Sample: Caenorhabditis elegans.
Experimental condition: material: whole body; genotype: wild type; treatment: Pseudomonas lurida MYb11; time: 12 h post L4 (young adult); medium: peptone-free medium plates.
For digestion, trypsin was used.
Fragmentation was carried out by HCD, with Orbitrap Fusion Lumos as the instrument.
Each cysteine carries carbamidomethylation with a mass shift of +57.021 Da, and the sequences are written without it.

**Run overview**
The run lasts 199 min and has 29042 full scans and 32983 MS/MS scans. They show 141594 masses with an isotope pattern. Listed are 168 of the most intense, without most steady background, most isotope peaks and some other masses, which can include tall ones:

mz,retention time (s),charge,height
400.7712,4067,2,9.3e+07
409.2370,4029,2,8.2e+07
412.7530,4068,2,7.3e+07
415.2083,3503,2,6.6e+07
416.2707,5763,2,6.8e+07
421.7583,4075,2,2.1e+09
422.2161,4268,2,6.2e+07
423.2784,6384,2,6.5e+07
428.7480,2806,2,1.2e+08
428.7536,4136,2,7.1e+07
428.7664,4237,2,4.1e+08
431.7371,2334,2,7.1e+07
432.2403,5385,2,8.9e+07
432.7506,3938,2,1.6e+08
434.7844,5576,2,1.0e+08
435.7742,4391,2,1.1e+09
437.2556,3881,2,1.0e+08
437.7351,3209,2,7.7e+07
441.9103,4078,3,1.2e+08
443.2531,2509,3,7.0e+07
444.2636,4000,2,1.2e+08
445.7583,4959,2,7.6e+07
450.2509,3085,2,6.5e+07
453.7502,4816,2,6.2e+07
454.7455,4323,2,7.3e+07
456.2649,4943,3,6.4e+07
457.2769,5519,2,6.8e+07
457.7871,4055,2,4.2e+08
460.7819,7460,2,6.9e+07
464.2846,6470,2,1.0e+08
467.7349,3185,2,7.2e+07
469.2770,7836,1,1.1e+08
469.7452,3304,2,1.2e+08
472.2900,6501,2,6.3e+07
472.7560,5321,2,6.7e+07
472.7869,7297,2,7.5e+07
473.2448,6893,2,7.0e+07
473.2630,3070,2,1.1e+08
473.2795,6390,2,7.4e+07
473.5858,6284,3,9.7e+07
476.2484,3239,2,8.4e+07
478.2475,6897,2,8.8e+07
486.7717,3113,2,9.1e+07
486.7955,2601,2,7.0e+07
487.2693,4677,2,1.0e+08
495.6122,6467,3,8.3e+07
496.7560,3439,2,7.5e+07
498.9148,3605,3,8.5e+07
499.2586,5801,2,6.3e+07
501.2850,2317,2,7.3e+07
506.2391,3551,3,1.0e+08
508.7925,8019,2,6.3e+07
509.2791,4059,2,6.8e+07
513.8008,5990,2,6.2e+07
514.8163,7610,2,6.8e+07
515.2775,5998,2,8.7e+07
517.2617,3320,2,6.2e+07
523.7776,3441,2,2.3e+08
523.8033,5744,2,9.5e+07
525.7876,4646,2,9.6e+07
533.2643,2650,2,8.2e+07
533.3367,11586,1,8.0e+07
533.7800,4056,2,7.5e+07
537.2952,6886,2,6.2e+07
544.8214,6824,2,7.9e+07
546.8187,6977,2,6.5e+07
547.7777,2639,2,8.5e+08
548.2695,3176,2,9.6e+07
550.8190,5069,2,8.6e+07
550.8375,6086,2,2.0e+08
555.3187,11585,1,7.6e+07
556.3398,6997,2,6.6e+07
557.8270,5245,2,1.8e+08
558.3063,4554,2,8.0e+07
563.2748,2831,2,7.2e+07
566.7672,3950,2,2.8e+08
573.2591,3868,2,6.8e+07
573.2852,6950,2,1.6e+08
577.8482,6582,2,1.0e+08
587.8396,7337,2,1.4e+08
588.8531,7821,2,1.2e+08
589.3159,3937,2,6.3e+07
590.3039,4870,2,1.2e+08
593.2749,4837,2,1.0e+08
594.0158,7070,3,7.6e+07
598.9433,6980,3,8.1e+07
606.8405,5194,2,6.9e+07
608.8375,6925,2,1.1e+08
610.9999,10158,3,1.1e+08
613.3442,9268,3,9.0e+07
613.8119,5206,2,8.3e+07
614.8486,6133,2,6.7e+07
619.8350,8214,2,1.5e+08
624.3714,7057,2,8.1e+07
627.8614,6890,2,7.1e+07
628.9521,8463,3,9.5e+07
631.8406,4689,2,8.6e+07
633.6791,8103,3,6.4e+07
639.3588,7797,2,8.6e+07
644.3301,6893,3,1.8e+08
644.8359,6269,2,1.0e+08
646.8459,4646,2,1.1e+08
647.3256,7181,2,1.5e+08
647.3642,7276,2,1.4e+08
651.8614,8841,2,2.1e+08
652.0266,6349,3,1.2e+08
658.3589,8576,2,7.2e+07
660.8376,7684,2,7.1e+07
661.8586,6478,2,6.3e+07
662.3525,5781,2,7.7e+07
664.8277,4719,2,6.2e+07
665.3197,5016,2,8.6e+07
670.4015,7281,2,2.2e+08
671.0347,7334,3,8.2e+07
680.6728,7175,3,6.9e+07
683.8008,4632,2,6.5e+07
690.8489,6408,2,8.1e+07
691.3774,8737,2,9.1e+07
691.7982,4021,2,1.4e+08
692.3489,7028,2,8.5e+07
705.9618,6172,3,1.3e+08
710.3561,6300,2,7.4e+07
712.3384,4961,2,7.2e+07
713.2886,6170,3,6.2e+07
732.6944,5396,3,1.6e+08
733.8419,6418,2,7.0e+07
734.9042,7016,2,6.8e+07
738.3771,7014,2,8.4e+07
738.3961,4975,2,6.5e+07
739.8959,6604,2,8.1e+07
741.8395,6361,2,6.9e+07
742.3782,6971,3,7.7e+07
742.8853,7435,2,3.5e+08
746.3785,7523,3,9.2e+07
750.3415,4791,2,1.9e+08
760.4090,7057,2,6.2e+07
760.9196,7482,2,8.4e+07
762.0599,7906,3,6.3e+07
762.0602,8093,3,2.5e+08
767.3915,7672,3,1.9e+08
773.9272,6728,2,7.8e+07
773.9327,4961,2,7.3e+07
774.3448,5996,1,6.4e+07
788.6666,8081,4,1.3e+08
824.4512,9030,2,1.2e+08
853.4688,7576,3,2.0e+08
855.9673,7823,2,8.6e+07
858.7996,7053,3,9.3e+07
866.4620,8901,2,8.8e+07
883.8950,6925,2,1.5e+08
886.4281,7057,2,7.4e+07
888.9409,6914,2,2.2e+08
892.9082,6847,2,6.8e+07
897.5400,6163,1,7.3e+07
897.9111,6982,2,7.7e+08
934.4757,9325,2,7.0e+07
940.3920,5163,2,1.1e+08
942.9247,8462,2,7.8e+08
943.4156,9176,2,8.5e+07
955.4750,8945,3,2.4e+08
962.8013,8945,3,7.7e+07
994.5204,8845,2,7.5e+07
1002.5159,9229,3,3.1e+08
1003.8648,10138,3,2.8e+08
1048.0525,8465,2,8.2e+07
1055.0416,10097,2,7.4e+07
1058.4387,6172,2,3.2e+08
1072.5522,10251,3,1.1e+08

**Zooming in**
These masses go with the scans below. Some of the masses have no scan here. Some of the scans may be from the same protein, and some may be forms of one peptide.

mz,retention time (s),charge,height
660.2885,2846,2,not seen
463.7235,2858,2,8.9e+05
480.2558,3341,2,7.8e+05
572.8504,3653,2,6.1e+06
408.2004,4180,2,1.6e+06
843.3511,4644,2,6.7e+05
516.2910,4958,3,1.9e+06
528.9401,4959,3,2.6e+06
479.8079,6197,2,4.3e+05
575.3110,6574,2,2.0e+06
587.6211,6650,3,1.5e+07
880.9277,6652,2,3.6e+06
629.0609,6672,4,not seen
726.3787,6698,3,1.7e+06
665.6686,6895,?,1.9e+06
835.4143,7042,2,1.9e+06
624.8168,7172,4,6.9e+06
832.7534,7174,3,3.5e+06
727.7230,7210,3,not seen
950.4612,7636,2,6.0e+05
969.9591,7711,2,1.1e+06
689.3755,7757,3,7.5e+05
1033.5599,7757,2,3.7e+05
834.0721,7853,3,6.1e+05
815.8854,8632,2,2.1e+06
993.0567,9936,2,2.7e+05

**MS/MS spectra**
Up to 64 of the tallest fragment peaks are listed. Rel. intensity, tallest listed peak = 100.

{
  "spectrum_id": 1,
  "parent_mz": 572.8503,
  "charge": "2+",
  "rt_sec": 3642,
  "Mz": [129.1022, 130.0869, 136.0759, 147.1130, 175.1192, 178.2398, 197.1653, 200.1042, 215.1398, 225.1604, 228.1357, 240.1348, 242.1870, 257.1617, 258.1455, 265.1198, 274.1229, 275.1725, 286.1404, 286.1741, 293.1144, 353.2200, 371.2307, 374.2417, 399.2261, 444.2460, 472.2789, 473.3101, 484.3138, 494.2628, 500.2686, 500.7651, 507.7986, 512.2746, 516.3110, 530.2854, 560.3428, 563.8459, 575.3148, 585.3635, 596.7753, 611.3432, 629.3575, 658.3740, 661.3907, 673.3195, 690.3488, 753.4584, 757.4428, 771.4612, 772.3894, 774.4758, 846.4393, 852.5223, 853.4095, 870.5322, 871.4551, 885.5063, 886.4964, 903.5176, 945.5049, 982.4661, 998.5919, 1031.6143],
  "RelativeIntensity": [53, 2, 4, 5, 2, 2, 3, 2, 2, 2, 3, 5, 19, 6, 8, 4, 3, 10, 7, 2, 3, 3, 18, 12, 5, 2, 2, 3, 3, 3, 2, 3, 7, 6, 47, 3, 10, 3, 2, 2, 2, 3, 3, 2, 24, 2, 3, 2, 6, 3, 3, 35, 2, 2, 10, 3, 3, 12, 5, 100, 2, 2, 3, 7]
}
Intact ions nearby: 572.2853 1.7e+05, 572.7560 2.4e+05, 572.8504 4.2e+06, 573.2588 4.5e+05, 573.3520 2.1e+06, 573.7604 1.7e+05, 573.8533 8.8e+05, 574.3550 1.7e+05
Assignment: IKELTSVVQK (99%)
Ion assignments:
129.1022: y1-H2O
130.0869: y1-NH3
147.1130: y1
215.1398: int LT
225.1604: b2-NH3
228.1357: int VQ
242.1870: b2
257.1617: y2-H2O
258.1455: y2-NH3
275.1725: y2
353.2200: b3-H2O
371.2307: b3
374.2417: y3
472.2789: int KELT
473.3101: y4
484.3138: b4
507.7986: y9-NH3^2
516.3110: y9^2
560.3428: y5
563.8459: parent-H2O^2
585.3635: b5
661.3907: y6
753.4584: b7-H2O
757.4428: y7-NH3
771.4612: b7
774.4758: y7
852.5223: b8-H2O
870.5322: b8
885.5063: y8-H2O
886.4964: y8-NH3
903.5176: y8
998.5919: b9
1031.6143: y9

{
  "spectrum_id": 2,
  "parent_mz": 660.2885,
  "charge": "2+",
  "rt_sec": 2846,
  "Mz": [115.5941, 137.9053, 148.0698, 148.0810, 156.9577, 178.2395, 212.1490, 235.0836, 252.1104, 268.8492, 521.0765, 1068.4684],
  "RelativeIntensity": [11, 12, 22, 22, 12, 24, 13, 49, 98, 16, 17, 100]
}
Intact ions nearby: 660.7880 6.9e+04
Assignment: NHPESVSDFCK (60%) or another sequence or form (40%)
Ion assignments:
235.0836: b2-NH3
252.1104: b2
1068.4684: y9

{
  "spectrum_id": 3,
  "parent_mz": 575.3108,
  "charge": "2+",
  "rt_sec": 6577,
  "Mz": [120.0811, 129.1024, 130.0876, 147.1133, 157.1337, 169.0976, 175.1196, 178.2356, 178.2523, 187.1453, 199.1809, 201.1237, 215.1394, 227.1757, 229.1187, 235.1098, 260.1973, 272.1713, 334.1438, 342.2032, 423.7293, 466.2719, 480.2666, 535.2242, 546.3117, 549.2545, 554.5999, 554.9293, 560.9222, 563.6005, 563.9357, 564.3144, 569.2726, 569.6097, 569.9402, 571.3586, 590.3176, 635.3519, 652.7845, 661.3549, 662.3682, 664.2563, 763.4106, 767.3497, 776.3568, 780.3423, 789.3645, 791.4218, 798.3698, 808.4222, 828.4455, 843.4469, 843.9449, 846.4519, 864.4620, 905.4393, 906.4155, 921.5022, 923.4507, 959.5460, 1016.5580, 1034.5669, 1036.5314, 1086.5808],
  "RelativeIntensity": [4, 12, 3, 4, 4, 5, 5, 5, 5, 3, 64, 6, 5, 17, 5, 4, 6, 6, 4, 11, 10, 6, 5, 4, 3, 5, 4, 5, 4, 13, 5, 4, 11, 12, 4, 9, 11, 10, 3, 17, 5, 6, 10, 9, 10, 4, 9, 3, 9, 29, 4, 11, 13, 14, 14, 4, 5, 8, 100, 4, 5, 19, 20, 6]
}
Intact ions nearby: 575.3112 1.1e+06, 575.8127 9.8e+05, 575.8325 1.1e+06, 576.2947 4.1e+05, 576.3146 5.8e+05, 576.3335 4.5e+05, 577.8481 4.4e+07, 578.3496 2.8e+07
Assignment: LLDFANSEIK (99%)
Ion assignments:
120.0811: imm F
129.1024: y1-H2O
130.0876: y1-NH3
147.1133: y1
199.1809: a2
201.1237: int LD-CO
227.1757: b2
229.1187: int LD
260.1973: y2
342.2032: b3
590.3176: y5
661.3549: y6
808.4222: y7
905.4393: y8-H2O
906.4155: y8-NH3
923.4507: y8
1036.5314: y9

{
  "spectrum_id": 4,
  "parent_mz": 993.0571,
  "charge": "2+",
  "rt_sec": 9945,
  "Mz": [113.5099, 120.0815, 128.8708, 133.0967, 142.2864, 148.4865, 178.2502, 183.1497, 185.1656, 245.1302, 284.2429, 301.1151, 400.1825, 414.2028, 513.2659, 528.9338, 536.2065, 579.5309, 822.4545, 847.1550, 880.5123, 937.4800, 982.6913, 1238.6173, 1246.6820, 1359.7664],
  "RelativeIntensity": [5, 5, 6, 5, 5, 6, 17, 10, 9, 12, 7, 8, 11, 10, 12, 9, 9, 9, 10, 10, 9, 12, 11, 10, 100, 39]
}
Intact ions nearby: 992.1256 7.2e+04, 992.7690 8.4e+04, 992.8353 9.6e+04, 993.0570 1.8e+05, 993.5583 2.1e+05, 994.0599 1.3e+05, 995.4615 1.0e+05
Assignment: IIGDQVLPVLDAALTAGYR (60%) or another sequence or form (40%)
Ion assignments:
301.1151: int GDQ
400.1825: int GDQV
822.4545: y8
937.4800: y9
1246.6820: y12
1359.7664: y13

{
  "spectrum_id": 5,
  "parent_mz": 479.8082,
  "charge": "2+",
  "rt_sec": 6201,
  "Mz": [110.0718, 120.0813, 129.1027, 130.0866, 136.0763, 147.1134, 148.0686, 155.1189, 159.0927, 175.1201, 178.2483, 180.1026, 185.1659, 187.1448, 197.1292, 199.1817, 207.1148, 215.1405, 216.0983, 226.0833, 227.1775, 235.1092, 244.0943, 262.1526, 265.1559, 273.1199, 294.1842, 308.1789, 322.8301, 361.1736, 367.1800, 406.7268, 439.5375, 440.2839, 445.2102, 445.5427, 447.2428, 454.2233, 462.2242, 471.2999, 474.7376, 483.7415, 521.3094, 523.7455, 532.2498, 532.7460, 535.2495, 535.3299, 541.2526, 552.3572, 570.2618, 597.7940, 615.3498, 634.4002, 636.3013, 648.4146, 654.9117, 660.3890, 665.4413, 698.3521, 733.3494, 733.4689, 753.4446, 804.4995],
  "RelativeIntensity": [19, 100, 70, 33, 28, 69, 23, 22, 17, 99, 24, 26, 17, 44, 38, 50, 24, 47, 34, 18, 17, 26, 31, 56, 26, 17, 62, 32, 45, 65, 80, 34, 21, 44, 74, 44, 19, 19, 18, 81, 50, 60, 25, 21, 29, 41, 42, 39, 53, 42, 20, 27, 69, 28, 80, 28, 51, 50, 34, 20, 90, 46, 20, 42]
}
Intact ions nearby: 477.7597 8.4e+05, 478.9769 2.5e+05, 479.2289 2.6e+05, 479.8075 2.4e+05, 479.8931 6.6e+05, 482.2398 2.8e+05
Assignment: (+26.02)-KAVIGGIFK (90%)
Ion assignments:
120.0813: imm F
129.1027: y1-H2O
130.0866: y1-NH3
147.1134: y1
155.1189: b1
294.1842: y2
471.2999: parent-NH3^2
521.3094: y5
535.3299: b6-NH3
552.3572: b6
634.4002: y6
648.4146: b7-NH3
665.4413: b7
733.4689: y7
804.4995: y8

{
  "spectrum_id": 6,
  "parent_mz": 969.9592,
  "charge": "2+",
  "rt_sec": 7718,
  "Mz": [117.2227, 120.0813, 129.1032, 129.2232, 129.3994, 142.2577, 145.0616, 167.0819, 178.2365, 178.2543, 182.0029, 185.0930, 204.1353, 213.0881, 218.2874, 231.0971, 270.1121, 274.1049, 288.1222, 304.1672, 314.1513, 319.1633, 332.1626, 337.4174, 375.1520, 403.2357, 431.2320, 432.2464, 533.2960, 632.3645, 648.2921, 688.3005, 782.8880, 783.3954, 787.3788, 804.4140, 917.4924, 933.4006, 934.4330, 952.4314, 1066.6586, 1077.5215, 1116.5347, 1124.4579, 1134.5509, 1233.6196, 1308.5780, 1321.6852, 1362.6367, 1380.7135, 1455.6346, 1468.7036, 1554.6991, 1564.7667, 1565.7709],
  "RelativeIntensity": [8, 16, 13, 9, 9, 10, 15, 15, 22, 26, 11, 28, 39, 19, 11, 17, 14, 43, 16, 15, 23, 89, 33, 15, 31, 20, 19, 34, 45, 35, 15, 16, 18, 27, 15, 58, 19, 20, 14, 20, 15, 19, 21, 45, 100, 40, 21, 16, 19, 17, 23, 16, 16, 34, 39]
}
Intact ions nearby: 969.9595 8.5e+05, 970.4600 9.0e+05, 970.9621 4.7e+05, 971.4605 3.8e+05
Assignment: SGETPSFVGCIGDVTLN(+0.98)GK (99%)
Ion assignments:
120.0813: imm F
129.1032: y1-H2O
145.0616: b2
167.0819: int PS-H2O
185.0930: int PS
204.1353: y2
213.0881: int ET-H2O
231.0971: int ET
270.1121: int GET-H2O
274.1049: b3
288.1222: int GET
304.1672: int FVG
314.1513: int PSF-H2O
319.1633: y3
332.1626: int PSF
375.1520: b4
431.2320: int PSFV
432.2464: y4
533.2960: y5
632.3645: y6
688.3005: b7-H2O
782.8880: y15^2
783.3954: y15^2 isotope
787.3788: y8-NH3
804.4140: y8
917.4924: y9
1077.5215: y10
1116.5347: y11-H2O
1134.5509: y11
1233.6196: y12
1564.7667: y15
1565.7709: y15 isotope

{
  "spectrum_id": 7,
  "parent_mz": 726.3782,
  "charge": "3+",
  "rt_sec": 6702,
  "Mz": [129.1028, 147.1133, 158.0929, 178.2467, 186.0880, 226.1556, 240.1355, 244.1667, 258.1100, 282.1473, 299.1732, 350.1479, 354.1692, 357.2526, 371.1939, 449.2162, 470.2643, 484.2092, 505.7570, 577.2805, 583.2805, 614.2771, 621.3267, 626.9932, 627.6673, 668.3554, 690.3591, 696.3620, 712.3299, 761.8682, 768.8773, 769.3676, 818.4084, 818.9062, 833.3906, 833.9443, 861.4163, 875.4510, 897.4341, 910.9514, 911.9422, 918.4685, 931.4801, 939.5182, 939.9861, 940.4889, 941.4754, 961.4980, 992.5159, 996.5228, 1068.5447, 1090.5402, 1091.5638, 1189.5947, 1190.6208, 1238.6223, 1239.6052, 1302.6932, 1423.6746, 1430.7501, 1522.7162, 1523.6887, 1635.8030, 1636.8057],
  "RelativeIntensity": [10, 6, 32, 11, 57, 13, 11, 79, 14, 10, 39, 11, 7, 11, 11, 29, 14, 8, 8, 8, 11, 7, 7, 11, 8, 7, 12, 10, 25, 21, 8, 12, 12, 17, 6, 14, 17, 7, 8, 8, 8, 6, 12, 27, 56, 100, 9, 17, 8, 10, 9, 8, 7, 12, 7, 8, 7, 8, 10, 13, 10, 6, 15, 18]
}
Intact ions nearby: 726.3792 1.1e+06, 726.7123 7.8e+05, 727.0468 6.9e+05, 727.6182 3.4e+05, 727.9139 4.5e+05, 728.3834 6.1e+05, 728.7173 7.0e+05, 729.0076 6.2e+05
Assignment: NALPDHVQIVEPQEEVLPK plus a sodium ion in place of a proton (+21.982 Da), site not determined (90%)
Ion assignments:
129.1028: y1-H2O
147.1133: y1
158.0929: a2
186.0880: b2
226.1556: y2-H2O
244.1667: y2
258.1100: int QE
282.1473: b3-NH3
299.1732: b3
350.1479: int PDH
357.2526: y3
449.2162: int PDHV
470.2643: y8^2
484.2092: int PQEE
626.9932: y16^3
690.3591: int PDHVQI
696.3620: int PQEEVL
833.9443: y14^2
861.4163: b15^2
875.4510: b8
910.9514: b16^2
931.4801: y16-NH3^2
939.5182: y8
939.9861: y16^2
940.4889: y16^2 isotope
996.5228: y17^2
1090.5402: y9
1189.5947: y10
1238.6223: b11
1302.6932: y11
1430.7501: y12

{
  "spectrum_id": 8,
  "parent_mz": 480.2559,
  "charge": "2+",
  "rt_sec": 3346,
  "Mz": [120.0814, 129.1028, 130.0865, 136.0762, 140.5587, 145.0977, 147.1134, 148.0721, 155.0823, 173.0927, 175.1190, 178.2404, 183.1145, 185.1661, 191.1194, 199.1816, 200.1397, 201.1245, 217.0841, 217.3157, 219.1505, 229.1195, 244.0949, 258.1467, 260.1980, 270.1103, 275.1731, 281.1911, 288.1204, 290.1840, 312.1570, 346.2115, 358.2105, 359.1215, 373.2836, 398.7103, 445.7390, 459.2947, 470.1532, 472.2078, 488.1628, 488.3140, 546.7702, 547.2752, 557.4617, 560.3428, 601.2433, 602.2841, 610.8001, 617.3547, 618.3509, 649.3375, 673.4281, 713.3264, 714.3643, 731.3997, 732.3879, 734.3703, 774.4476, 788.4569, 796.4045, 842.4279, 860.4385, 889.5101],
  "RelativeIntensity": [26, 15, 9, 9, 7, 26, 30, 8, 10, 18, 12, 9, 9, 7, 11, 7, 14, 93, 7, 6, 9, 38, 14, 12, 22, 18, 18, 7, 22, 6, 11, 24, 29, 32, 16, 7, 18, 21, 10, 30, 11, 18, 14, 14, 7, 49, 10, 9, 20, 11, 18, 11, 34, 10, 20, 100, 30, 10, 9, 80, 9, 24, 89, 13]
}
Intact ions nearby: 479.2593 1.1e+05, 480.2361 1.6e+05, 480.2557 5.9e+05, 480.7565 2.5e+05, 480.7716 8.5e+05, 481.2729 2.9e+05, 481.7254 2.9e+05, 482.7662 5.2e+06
Assignment: VENEDLIK (99%)
Ion assignments:
129.1028: y1-H2O
130.0865: y1-NH3
147.1134: y1
201.1245: a2
229.1195: b2
260.1980: y2
359.1215: int NED
373.2836: y3
472.2078: b4
488.1628: int ENED
488.3140: y4
617.3547: y5
714.3643: y6-NH3
731.3997: y6
842.4279: y7-H2O
860.4385: y7
Probably mixed in: ATDLTLAQK, 2+, precursor 480.77. Ions: b2 173.0927, y2 275.1731, b3 288.1204, y3 346.2115, y4 459.2947, y5 560.3428, y6 673.4281, y7 788.4569, y8 889.5101

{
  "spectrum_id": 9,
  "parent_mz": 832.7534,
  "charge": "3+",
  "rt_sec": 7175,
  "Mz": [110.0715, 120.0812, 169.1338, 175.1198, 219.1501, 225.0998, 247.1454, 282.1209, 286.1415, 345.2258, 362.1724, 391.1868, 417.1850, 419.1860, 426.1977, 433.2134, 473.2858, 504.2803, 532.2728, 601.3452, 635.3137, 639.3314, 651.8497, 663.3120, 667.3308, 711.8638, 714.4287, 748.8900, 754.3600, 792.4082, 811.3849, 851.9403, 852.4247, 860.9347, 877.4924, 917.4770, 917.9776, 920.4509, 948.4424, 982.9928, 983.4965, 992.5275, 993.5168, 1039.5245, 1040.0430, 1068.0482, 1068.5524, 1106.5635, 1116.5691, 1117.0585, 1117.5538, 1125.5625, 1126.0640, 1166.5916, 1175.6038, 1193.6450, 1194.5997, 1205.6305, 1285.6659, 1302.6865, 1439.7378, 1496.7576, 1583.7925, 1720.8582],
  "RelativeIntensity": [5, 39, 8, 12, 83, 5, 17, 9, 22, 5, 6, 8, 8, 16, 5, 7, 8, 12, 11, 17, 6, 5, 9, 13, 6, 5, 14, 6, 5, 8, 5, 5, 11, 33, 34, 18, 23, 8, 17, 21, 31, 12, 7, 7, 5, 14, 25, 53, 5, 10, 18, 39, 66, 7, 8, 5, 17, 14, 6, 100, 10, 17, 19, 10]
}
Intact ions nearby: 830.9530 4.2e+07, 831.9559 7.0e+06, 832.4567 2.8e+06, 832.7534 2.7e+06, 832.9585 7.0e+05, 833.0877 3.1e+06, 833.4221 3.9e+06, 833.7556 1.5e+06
Assignment: FVDGLMIHSGHPVNDYIQQAVR (99%)
Ion assignments:
110.0715: imm H
120.0812: imm F
175.1198: y1
219.1501: a2
225.0998: int HS
247.1454: b2
282.1209: int HSG
286.1415: int DGL
345.2258: y3
362.1724: b3
417.1850: int DGLM
426.1977: int PVND
473.2858: y4
504.2803: a5
532.2728: b5
601.3452: y5
651.8497: y11^2
663.3120: b6
711.8638: y12-NH3^2
714.4287: y6
748.8900: y13^2
792.4082: y14^2
852.4247: y15-NH3^2
860.9347: y15^2
877.4924: y7
917.4770: y16^2
917.9776: y16^2 isotope
982.9928: y17^2
983.4965: y17^2 isotope
992.5275: y8
1039.5245: y18^2
1068.0482: y19^2
1068.5524: y19^2 isotope
1106.5635: y9
1116.5691: y20-H2O^2
1117.0585: y20-NH3^2
1117.5538: y20-NH3^2 isotope
1125.5625: y20^2
1126.0640: y20^2 isotope
1166.5916: y21-NH3^2
1205.6305: y10
1285.6659: y11-NH3
1302.6865: y11
1439.7378: y12
1496.7576: y13
1583.7925: y14
1720.8582: y15

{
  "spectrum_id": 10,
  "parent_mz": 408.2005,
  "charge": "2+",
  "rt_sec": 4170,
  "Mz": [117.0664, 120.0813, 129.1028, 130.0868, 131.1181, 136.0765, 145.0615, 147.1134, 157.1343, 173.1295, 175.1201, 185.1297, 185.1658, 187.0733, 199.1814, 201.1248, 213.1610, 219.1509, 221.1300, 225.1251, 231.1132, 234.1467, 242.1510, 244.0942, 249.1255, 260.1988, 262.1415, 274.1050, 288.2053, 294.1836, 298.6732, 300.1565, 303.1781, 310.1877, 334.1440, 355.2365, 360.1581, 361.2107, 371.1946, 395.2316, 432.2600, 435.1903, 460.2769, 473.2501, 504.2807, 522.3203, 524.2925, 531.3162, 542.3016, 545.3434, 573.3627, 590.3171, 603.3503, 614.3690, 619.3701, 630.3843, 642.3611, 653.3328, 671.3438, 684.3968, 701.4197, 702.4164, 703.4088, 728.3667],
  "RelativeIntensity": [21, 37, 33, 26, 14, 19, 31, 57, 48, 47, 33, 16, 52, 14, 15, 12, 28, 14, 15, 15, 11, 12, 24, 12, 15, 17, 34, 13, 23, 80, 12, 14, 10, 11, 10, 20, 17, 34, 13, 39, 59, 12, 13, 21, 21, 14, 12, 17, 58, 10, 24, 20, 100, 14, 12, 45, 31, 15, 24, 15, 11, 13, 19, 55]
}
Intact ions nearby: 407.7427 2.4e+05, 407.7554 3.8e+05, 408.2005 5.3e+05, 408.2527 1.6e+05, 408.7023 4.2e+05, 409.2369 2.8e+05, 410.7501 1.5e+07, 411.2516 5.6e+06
Assignment: SGEFTFK (99%)
Ion assignments:
117.0664: a2
120.0813: imm F
129.1028: y1-H2O
130.0868: y1-NH3
145.0615: b2
147.1134: y1
274.1050: b3
294.1836: y2
334.1440: int GEF
395.2316: y3
435.1903: int GEFT
524.2925: y4-H2O
542.3016: y4
653.3328: y5-H2O
671.3438: y5
728.3667: y6

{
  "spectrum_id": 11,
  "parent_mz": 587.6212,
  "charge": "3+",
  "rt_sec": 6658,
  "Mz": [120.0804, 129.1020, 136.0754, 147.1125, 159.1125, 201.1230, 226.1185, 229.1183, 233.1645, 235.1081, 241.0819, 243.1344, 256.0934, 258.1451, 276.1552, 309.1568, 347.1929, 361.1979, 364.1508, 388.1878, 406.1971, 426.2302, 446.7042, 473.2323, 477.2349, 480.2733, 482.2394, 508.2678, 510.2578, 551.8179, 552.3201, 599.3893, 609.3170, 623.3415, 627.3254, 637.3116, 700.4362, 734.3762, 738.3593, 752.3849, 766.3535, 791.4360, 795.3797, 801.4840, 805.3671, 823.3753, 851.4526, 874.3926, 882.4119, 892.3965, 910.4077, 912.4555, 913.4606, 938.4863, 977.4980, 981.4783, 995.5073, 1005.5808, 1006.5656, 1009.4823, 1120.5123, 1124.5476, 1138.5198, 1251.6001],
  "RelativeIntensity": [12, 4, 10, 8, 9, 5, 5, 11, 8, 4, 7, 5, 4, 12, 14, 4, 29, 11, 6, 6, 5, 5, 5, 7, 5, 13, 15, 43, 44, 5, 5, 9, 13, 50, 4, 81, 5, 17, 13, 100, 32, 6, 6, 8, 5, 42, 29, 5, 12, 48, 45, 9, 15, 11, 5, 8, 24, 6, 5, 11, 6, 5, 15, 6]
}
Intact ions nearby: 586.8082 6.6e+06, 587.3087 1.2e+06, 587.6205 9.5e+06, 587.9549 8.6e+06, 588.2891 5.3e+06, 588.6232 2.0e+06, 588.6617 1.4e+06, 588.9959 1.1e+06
Assignment: RFGFEEGSVELYAEK (99%)
Ion assignments:
120.0804: imm F
129.1020: y1-H2O
136.0754: imm Y
147.1125: y1
201.1230: int VE-CO
229.1183: int VE
235.1081: int YA
243.1344: int EL
258.1451: y2-H2O
276.1552: y2
347.1929: y3
361.1979: b3
364.1508: int YAE
388.1878: int ELY-H2O
406.1971: int ELY
426.2302: y7^2
446.7042: b8-H2O^2
477.2349: int ELYA
480.2733: a4
508.2678: b4
510.2578: y4
609.3170: a5
623.3415: y5
637.3116: b5
734.3762: y6-H2O
738.3593: a6
752.3849: y6
766.3535: b6
795.3797: a7
805.3671: b7-H2O
823.3753: b7
851.4526: y7
882.4119: a8
892.3965: b8-H2O
910.4077: b8
938.4863: y8
977.4980: y9-H2O
981.4783: a9
995.5073: y9
1009.4823: b9
1120.5123: b10-H2O
1124.5476: y10
1138.5198: b10
1251.6001: b11

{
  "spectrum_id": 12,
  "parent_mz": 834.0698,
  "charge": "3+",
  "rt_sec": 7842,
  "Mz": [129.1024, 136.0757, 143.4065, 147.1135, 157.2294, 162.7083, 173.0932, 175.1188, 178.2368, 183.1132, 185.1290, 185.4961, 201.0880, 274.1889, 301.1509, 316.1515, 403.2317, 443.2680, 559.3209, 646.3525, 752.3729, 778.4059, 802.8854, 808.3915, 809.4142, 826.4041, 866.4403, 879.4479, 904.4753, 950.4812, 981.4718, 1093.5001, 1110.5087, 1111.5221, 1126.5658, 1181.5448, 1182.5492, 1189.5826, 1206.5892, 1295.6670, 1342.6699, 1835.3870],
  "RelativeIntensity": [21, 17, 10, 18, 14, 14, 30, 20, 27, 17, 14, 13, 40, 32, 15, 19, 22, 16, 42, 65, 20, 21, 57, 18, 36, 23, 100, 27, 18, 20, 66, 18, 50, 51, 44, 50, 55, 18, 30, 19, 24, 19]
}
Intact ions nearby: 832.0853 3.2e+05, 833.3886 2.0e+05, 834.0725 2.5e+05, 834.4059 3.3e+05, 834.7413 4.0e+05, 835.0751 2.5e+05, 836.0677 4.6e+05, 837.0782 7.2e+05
Assignment: AELNNFLM(+15.99)KELAEDGYSGVEVR (99%)
Ion assignments:
136.0757: imm Y
173.0932: a2
175.1188: y1
185.1290: int LA
201.0880: b2
274.1889: y2
403.2317: y3
559.3209: y5
646.3525: y6
809.4142: y7
866.4403: y8
981.4718: y9
1110.5087: y10
1181.5448: y11
1182.5492: y11 isotope
1206.5892: b10

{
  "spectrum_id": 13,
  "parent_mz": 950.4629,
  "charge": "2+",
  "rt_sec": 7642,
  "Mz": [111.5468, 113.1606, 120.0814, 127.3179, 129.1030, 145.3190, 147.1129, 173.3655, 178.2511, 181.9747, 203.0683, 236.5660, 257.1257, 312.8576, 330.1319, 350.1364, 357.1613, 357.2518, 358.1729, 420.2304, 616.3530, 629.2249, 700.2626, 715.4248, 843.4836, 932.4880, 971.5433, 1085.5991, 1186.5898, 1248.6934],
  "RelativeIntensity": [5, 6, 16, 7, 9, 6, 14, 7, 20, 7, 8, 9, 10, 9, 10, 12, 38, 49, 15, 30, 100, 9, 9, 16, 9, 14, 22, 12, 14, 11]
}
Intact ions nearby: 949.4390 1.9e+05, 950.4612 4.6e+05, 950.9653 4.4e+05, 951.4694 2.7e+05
Assignment: SDFSSEYLQQVPVCIK (99%)
Ion assignments:
120.0814: imm F
129.1030: y1-H2O
147.1129: y1
203.0683: b2
257.1257: int QQ
350.1364: b3
357.1613: int PVC
420.2304: y3
616.3530: y5
715.4248: y6
843.4836: y7
971.5433: y8

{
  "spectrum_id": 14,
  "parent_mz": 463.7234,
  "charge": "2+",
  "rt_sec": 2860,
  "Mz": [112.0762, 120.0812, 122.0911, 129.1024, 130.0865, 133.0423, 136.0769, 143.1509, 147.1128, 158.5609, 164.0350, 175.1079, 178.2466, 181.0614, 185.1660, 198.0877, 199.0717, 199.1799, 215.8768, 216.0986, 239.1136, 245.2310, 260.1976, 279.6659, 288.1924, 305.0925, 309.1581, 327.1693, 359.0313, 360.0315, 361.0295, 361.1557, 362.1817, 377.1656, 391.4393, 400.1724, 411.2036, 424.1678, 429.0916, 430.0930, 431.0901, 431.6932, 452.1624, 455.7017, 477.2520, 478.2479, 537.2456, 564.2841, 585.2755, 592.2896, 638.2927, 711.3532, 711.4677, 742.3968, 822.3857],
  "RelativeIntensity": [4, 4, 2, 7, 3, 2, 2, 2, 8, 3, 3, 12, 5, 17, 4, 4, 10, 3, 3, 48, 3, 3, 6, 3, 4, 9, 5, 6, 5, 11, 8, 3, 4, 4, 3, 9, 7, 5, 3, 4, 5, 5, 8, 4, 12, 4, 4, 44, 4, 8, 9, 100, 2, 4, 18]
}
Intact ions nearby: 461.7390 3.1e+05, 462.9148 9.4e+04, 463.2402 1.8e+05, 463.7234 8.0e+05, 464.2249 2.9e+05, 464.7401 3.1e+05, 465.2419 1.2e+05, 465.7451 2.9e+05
Assignment: SQFSGCIK (99%)
Ion assignments:
120.0812: imm F
129.1024: y1-H2O
130.0865: y1-NH3
133.0423: imm C(cam)
147.1128: y1
198.0877: b2-H2O
199.0717: b2-NH3
216.0986: b2
260.1976: y2
305.0925: int SGC
411.2036: y7-H2O^2
452.1624: int FSGC
477.2520: y4
564.2841: y5
711.3532: y6
822.3857: y7-NH3

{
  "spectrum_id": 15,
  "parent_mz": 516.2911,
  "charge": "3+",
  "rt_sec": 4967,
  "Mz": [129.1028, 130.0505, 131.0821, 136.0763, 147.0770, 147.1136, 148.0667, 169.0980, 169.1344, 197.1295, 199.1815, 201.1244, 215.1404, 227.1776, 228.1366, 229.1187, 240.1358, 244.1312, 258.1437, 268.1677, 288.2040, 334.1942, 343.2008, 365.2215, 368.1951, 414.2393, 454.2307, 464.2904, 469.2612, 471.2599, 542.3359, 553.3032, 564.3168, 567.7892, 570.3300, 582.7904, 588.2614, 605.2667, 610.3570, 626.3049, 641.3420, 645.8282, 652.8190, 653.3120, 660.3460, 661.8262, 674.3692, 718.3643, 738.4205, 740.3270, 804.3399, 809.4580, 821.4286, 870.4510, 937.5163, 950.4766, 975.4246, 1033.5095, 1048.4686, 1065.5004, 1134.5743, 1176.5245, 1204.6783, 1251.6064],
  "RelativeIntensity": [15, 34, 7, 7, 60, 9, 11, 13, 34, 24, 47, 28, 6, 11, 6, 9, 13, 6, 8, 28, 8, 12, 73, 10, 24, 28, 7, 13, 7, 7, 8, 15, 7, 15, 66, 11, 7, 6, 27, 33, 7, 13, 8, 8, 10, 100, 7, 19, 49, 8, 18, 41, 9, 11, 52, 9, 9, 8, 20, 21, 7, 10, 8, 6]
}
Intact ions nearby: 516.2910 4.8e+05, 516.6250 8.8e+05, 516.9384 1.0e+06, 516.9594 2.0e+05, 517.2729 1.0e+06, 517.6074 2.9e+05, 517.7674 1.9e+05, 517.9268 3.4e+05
Assignment: KDVQVPAAQPVAPVQ (99%)
Ion assignments:
130.0505: y1-NH3
147.0770: y1
169.0980: int PA
169.1344: int VP-CO
197.1295: int VP
228.1366: y2-H2O
229.1187: y2-NH3
240.1358: int PAA
244.1312: b2
268.1677: int VPA
334.1942: b6^2
343.2008: b3
365.2215: int PVAP
368.1951: int PAAQ
414.2393: y4
454.2307: b4-NH3
464.2904: int PVAPV
469.2612: b9^2
471.2599: b4
542.3359: a5
553.3032: b5-NH3
564.3168: int PAAQPV
570.3300: b5
610.3570: y6
738.4205: b7
809.4580: b8
937.5163: b9
1204.6783: b12
Probably mixed in: LIASVDEFRNEQK, 3+, precursor 516.94. Ions: y1 147.1136, b2 227.1776, y6 821.4286, y7 950.4766, y8 1065.5004, y10 1251.6064

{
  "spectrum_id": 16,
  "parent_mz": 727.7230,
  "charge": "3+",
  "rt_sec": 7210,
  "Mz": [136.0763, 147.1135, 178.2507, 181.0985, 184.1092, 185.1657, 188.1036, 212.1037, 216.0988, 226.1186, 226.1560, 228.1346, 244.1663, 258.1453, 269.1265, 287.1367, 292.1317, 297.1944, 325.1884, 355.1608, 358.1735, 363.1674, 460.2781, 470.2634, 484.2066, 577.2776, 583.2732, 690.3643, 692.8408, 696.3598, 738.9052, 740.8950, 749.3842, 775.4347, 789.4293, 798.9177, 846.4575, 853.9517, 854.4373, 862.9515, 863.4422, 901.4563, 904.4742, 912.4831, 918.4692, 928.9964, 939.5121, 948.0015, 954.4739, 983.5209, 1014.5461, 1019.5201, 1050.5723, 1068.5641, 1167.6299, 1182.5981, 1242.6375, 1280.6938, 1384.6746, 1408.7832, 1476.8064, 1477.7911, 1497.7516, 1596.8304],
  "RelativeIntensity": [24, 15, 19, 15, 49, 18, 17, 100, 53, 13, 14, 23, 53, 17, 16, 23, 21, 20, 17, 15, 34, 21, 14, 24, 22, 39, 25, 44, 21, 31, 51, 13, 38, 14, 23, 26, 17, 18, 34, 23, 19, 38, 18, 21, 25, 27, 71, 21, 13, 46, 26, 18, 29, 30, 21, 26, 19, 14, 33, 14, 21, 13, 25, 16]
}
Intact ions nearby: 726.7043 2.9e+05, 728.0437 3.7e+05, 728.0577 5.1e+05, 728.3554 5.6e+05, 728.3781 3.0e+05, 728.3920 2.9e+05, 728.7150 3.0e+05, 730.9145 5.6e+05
Relative to scan 7, the neutral mass is about 4.03 Da heavier. The peaks in common include that scan's y1, y2, y8 and y8^2.
Assignment: (+26.02)-NALPDHVQIVEPQEEVLPK (85%) or another sequence or form (15%)
Ion assignments:
147.1135: y1
184.1092: a2
212.1037: b2
226.1560: y2-H2O
244.1663: y2
297.1944: a3
325.1884: b3
355.1608: int EPQ
470.2634: y8^2
484.2066: int EPQE
577.2776: int PDHVQ
583.2732: int PQEEV
690.3643: int PDHVQI
696.3598: int PQEEVL
798.9177: b14^2
901.4563: b8
928.9964: y16^2
939.5121: y8
1014.5461: b9
1068.5641: y9
1167.6299: y10
1408.7832: y12

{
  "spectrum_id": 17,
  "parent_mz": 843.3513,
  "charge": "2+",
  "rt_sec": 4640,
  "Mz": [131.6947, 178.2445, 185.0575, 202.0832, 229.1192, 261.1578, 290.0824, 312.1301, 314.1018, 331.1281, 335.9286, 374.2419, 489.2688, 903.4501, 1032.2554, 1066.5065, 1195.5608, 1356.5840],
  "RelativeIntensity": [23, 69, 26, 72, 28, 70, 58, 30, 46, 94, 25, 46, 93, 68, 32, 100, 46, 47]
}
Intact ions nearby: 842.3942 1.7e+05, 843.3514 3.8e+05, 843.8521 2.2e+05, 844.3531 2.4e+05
Assignment: SNECEYDAEVDLNK (99%)
Ion assignments:
185.0575: b2-NH3
202.0832: b2
229.1192: int EV
261.1578: y2
290.0824: int EC
314.1018: b3-NH3
331.1281: b3
374.2419: y3
489.2688: y4
903.4501: y8
1066.5065: y9
1195.5608: y10

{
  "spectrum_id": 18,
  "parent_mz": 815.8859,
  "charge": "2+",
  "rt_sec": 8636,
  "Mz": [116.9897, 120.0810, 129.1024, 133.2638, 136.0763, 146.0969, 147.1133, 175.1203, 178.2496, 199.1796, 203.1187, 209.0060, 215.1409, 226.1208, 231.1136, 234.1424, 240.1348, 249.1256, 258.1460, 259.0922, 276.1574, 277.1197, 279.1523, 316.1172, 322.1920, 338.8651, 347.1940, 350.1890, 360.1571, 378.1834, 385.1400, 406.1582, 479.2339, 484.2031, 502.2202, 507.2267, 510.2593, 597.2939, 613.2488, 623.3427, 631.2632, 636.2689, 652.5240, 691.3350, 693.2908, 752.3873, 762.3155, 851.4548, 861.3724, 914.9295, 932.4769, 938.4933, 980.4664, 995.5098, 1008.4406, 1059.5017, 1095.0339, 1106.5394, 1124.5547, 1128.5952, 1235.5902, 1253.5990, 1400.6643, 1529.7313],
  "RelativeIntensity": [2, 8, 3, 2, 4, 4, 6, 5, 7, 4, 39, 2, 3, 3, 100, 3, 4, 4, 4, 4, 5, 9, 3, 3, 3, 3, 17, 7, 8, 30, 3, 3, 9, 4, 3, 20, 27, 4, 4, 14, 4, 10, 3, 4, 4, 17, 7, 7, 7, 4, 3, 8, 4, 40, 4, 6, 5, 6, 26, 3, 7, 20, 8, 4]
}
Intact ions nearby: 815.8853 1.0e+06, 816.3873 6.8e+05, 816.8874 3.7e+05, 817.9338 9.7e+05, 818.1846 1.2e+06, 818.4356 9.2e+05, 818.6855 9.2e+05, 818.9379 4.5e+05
Against scan 11, this peptide measures about 130.08 Da lighter. Recurring here: scan 11's y3, y4, y5, y6, y7, y8, y9 and y10. Moved by the same mass: that scan's b3 to 231.1136 (b2 here), b4 to 378.1834 (b3 here), b5 to 507.2267 (b4 here), b6 to 636.2689 (b5 here), b7 to 693.2908 (b6 here).
Assignment: (+26.02)-FGFEEGSVELYAEK (85%) or another sequence or form (15%)
Ion assignments:
120.0810: imm F
129.1024: y1-H2O
136.0763: imm Y
146.0969: a1
147.1133: y1
203.1187: a2
231.1136: b2
249.1256: int FE-CO
258.1460: y2-H2O
259.0922: int EE
276.1574: y2
277.1197: int FE
316.1172: int EEG
347.1940: y3
350.1890: a3
378.1834: b3
479.2339: a4
507.2267: b4
510.2593: y4
623.3427: y5
636.2689: b5
693.2908: b6
752.3873: y6
762.3155: b7-H2O
851.4548: y7
938.4933: y8
995.5098: y9
1008.4406: b9
1106.5394: y10-H2O
1124.5547: y10
1235.5902: y11-H2O
1253.5990: y11
1400.6643: y12

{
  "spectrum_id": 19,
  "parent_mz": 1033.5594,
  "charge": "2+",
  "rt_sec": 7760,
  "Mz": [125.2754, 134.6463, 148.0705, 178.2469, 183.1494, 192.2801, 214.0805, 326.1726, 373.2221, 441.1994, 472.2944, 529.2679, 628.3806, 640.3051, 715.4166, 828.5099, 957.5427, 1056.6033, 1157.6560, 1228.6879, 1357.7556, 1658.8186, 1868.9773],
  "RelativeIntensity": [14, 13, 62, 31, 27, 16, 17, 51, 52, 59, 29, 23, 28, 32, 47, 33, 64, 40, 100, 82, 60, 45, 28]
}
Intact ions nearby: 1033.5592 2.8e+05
Assignment: VVPLDDAQATVEISGVVPTR (90%)
Ion assignments:
326.1726: int PLD
373.2221: y3
441.1994: int PLDD
472.2944: y4
628.3806: y6
715.4166: y7
828.5099: y8
957.5427: y9
1056.6033: y10
1157.6560: y11
1228.6879: y12

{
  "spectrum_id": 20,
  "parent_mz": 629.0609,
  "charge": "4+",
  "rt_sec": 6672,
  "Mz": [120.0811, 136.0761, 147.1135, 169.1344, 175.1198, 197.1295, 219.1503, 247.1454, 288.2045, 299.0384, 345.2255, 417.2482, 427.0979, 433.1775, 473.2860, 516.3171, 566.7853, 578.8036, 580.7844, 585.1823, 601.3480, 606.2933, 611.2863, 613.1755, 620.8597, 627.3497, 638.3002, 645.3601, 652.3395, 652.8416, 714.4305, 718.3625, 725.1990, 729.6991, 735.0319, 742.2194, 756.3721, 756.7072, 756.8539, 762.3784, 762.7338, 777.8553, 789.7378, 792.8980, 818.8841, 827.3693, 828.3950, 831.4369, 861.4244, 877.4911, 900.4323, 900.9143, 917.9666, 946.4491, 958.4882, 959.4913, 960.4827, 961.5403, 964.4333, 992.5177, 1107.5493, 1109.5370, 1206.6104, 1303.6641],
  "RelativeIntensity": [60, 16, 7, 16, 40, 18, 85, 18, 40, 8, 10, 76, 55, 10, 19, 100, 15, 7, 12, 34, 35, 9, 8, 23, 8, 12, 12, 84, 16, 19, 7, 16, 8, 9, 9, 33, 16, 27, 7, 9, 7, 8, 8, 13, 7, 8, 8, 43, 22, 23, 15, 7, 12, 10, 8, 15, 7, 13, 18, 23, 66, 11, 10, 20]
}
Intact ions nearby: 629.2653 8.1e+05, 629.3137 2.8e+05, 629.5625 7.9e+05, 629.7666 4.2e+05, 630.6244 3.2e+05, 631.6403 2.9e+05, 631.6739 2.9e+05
Against scan 9, this peptide measures about 16.98 Da heavier. Shared peaks include scan 9's b2, y1, y3, y4, y5, y6, y7 and y8.
Assignment: FVDGLM(+15.99)IHSGHPVN(+0.98)DYIQQAVR (99%)
Ion assignments:
120.0811: imm F
136.0761: imm Y
175.1198: y1
219.1503: a2
247.1454: b2
345.2255: y3
433.1775: int DGLM(+15.99)
473.2860: y4
601.3480: y5
638.3002: b17^3
652.3395: y11^2
652.8416: y11^2 isotope
714.4305: y6
756.3721: y20^3
756.7072: y20^3 isotope
792.8980: y14^2
818.8841: b15^2
861.4244: y15^2
877.4911: y7
917.9666: y16^2
992.5177: y8
1107.5493: y9
1206.6104: y10
1303.6641: y11

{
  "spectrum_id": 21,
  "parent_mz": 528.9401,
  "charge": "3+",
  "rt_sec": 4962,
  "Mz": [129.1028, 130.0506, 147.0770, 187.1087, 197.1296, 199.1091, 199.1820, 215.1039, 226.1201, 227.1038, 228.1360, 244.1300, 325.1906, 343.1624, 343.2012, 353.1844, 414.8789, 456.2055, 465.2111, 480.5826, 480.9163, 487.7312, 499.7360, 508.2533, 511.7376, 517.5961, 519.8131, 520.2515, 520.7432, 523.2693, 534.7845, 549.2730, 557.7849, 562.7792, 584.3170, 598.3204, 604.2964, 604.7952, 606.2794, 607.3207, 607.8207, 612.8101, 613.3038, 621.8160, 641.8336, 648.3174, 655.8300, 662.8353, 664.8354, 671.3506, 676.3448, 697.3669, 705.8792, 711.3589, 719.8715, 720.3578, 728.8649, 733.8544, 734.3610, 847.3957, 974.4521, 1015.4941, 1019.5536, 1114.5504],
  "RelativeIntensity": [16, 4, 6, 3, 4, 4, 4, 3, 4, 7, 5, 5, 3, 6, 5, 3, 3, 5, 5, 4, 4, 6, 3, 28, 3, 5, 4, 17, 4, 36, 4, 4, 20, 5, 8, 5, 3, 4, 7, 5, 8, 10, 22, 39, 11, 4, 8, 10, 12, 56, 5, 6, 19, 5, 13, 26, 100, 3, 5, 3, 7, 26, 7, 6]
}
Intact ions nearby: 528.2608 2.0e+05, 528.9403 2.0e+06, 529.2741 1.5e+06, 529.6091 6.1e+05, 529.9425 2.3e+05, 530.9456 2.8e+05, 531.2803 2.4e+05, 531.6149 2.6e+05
Assignment: not identified

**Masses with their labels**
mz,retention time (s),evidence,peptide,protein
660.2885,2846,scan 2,NHPESVSDFCK (uncertain),"epi-1, if the peptide is right"
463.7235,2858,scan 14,SQFSGCIK,epi-1
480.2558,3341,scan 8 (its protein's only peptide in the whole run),VENEDLIK,Coiled-coil domain-containing protein 25 (Q9XW03) (rests on one peptide)
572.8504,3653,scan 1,IKELTSVVQK,rps-3
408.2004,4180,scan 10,SGEFTFK,epi-1
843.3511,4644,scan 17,SNECEYDAEVDLNK,epi-1
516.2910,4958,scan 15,KDVQVPAAQPVAPVQ,rps-3
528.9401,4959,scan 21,no label,-
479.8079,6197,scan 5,(+26.02)-KAVIGGIFK,rps-3
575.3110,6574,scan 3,LLDFANSEIK,epi-1
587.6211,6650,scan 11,RFGFEEGSVELYAEK,rps-3
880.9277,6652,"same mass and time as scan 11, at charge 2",RFGFEEGSVELYAEK,rps-3
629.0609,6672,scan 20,FVDGLM(+15.99)IHSGHPVN(+0.98)DYIQQAVR,rps-3
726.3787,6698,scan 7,"NALPDHVQIVEPQEEVLPK, carrying a sodium ion in place of a proton (+21.982 Da) at an undetermined site",rps-3
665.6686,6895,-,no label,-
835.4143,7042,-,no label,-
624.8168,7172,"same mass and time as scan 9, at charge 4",FVDGLMIHSGHPVNDYIQQAVR,rps-3
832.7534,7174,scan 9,FVDGLMIHSGHPVNDYIQQAVR,rps-3
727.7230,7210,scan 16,(+26.02)-NALPDHVQIVEPQEEVLPK,rps-3
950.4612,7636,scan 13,SDFSSEYLQQVPVCIK,epi-1
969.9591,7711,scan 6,SGETPSFVGCIGDVTLN(+0.98)GK,epi-1
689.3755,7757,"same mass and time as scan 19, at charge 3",VVPLDDAQATVEISGVVPTR,epi-1
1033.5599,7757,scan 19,VVPLDDAQATVEISGVVPTR,epi-1
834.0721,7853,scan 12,AELNNFLM(+15.99)KELAEDGYSGVEVR,rps-3
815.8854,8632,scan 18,(+26.02)-FGFEEGSVELYAEK,rps-3
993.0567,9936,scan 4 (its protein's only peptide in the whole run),IIGDQVLPVLDAALTAGYR (uncertain),"NADP-dependent oxidoreductase domain-containing protein (P91998), if the peptide is right (rests on one peptide)"

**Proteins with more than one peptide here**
- Scans 1, 5, 7, 9, 11, 12, 15, 16, 18 and 20: 8 peptides of Small ribosomal subunit protein uS3 (rps-3, P48152). These scans cover residues 12-42, 68-92, 154-175, 204-222 and 233-247 of its 247 residues.
- Scans 3, 6, 10, 13, 14, 17 and 19: 7 peptides of Laminin-like protein epi-1 (epi-1, Q21313). These scans cover residues 363-376, 1178-1193, 1241-1260, 3200-3228, 3333-3339 and 3455-3462 of its 3672 residues. Scan 2 may belong here too.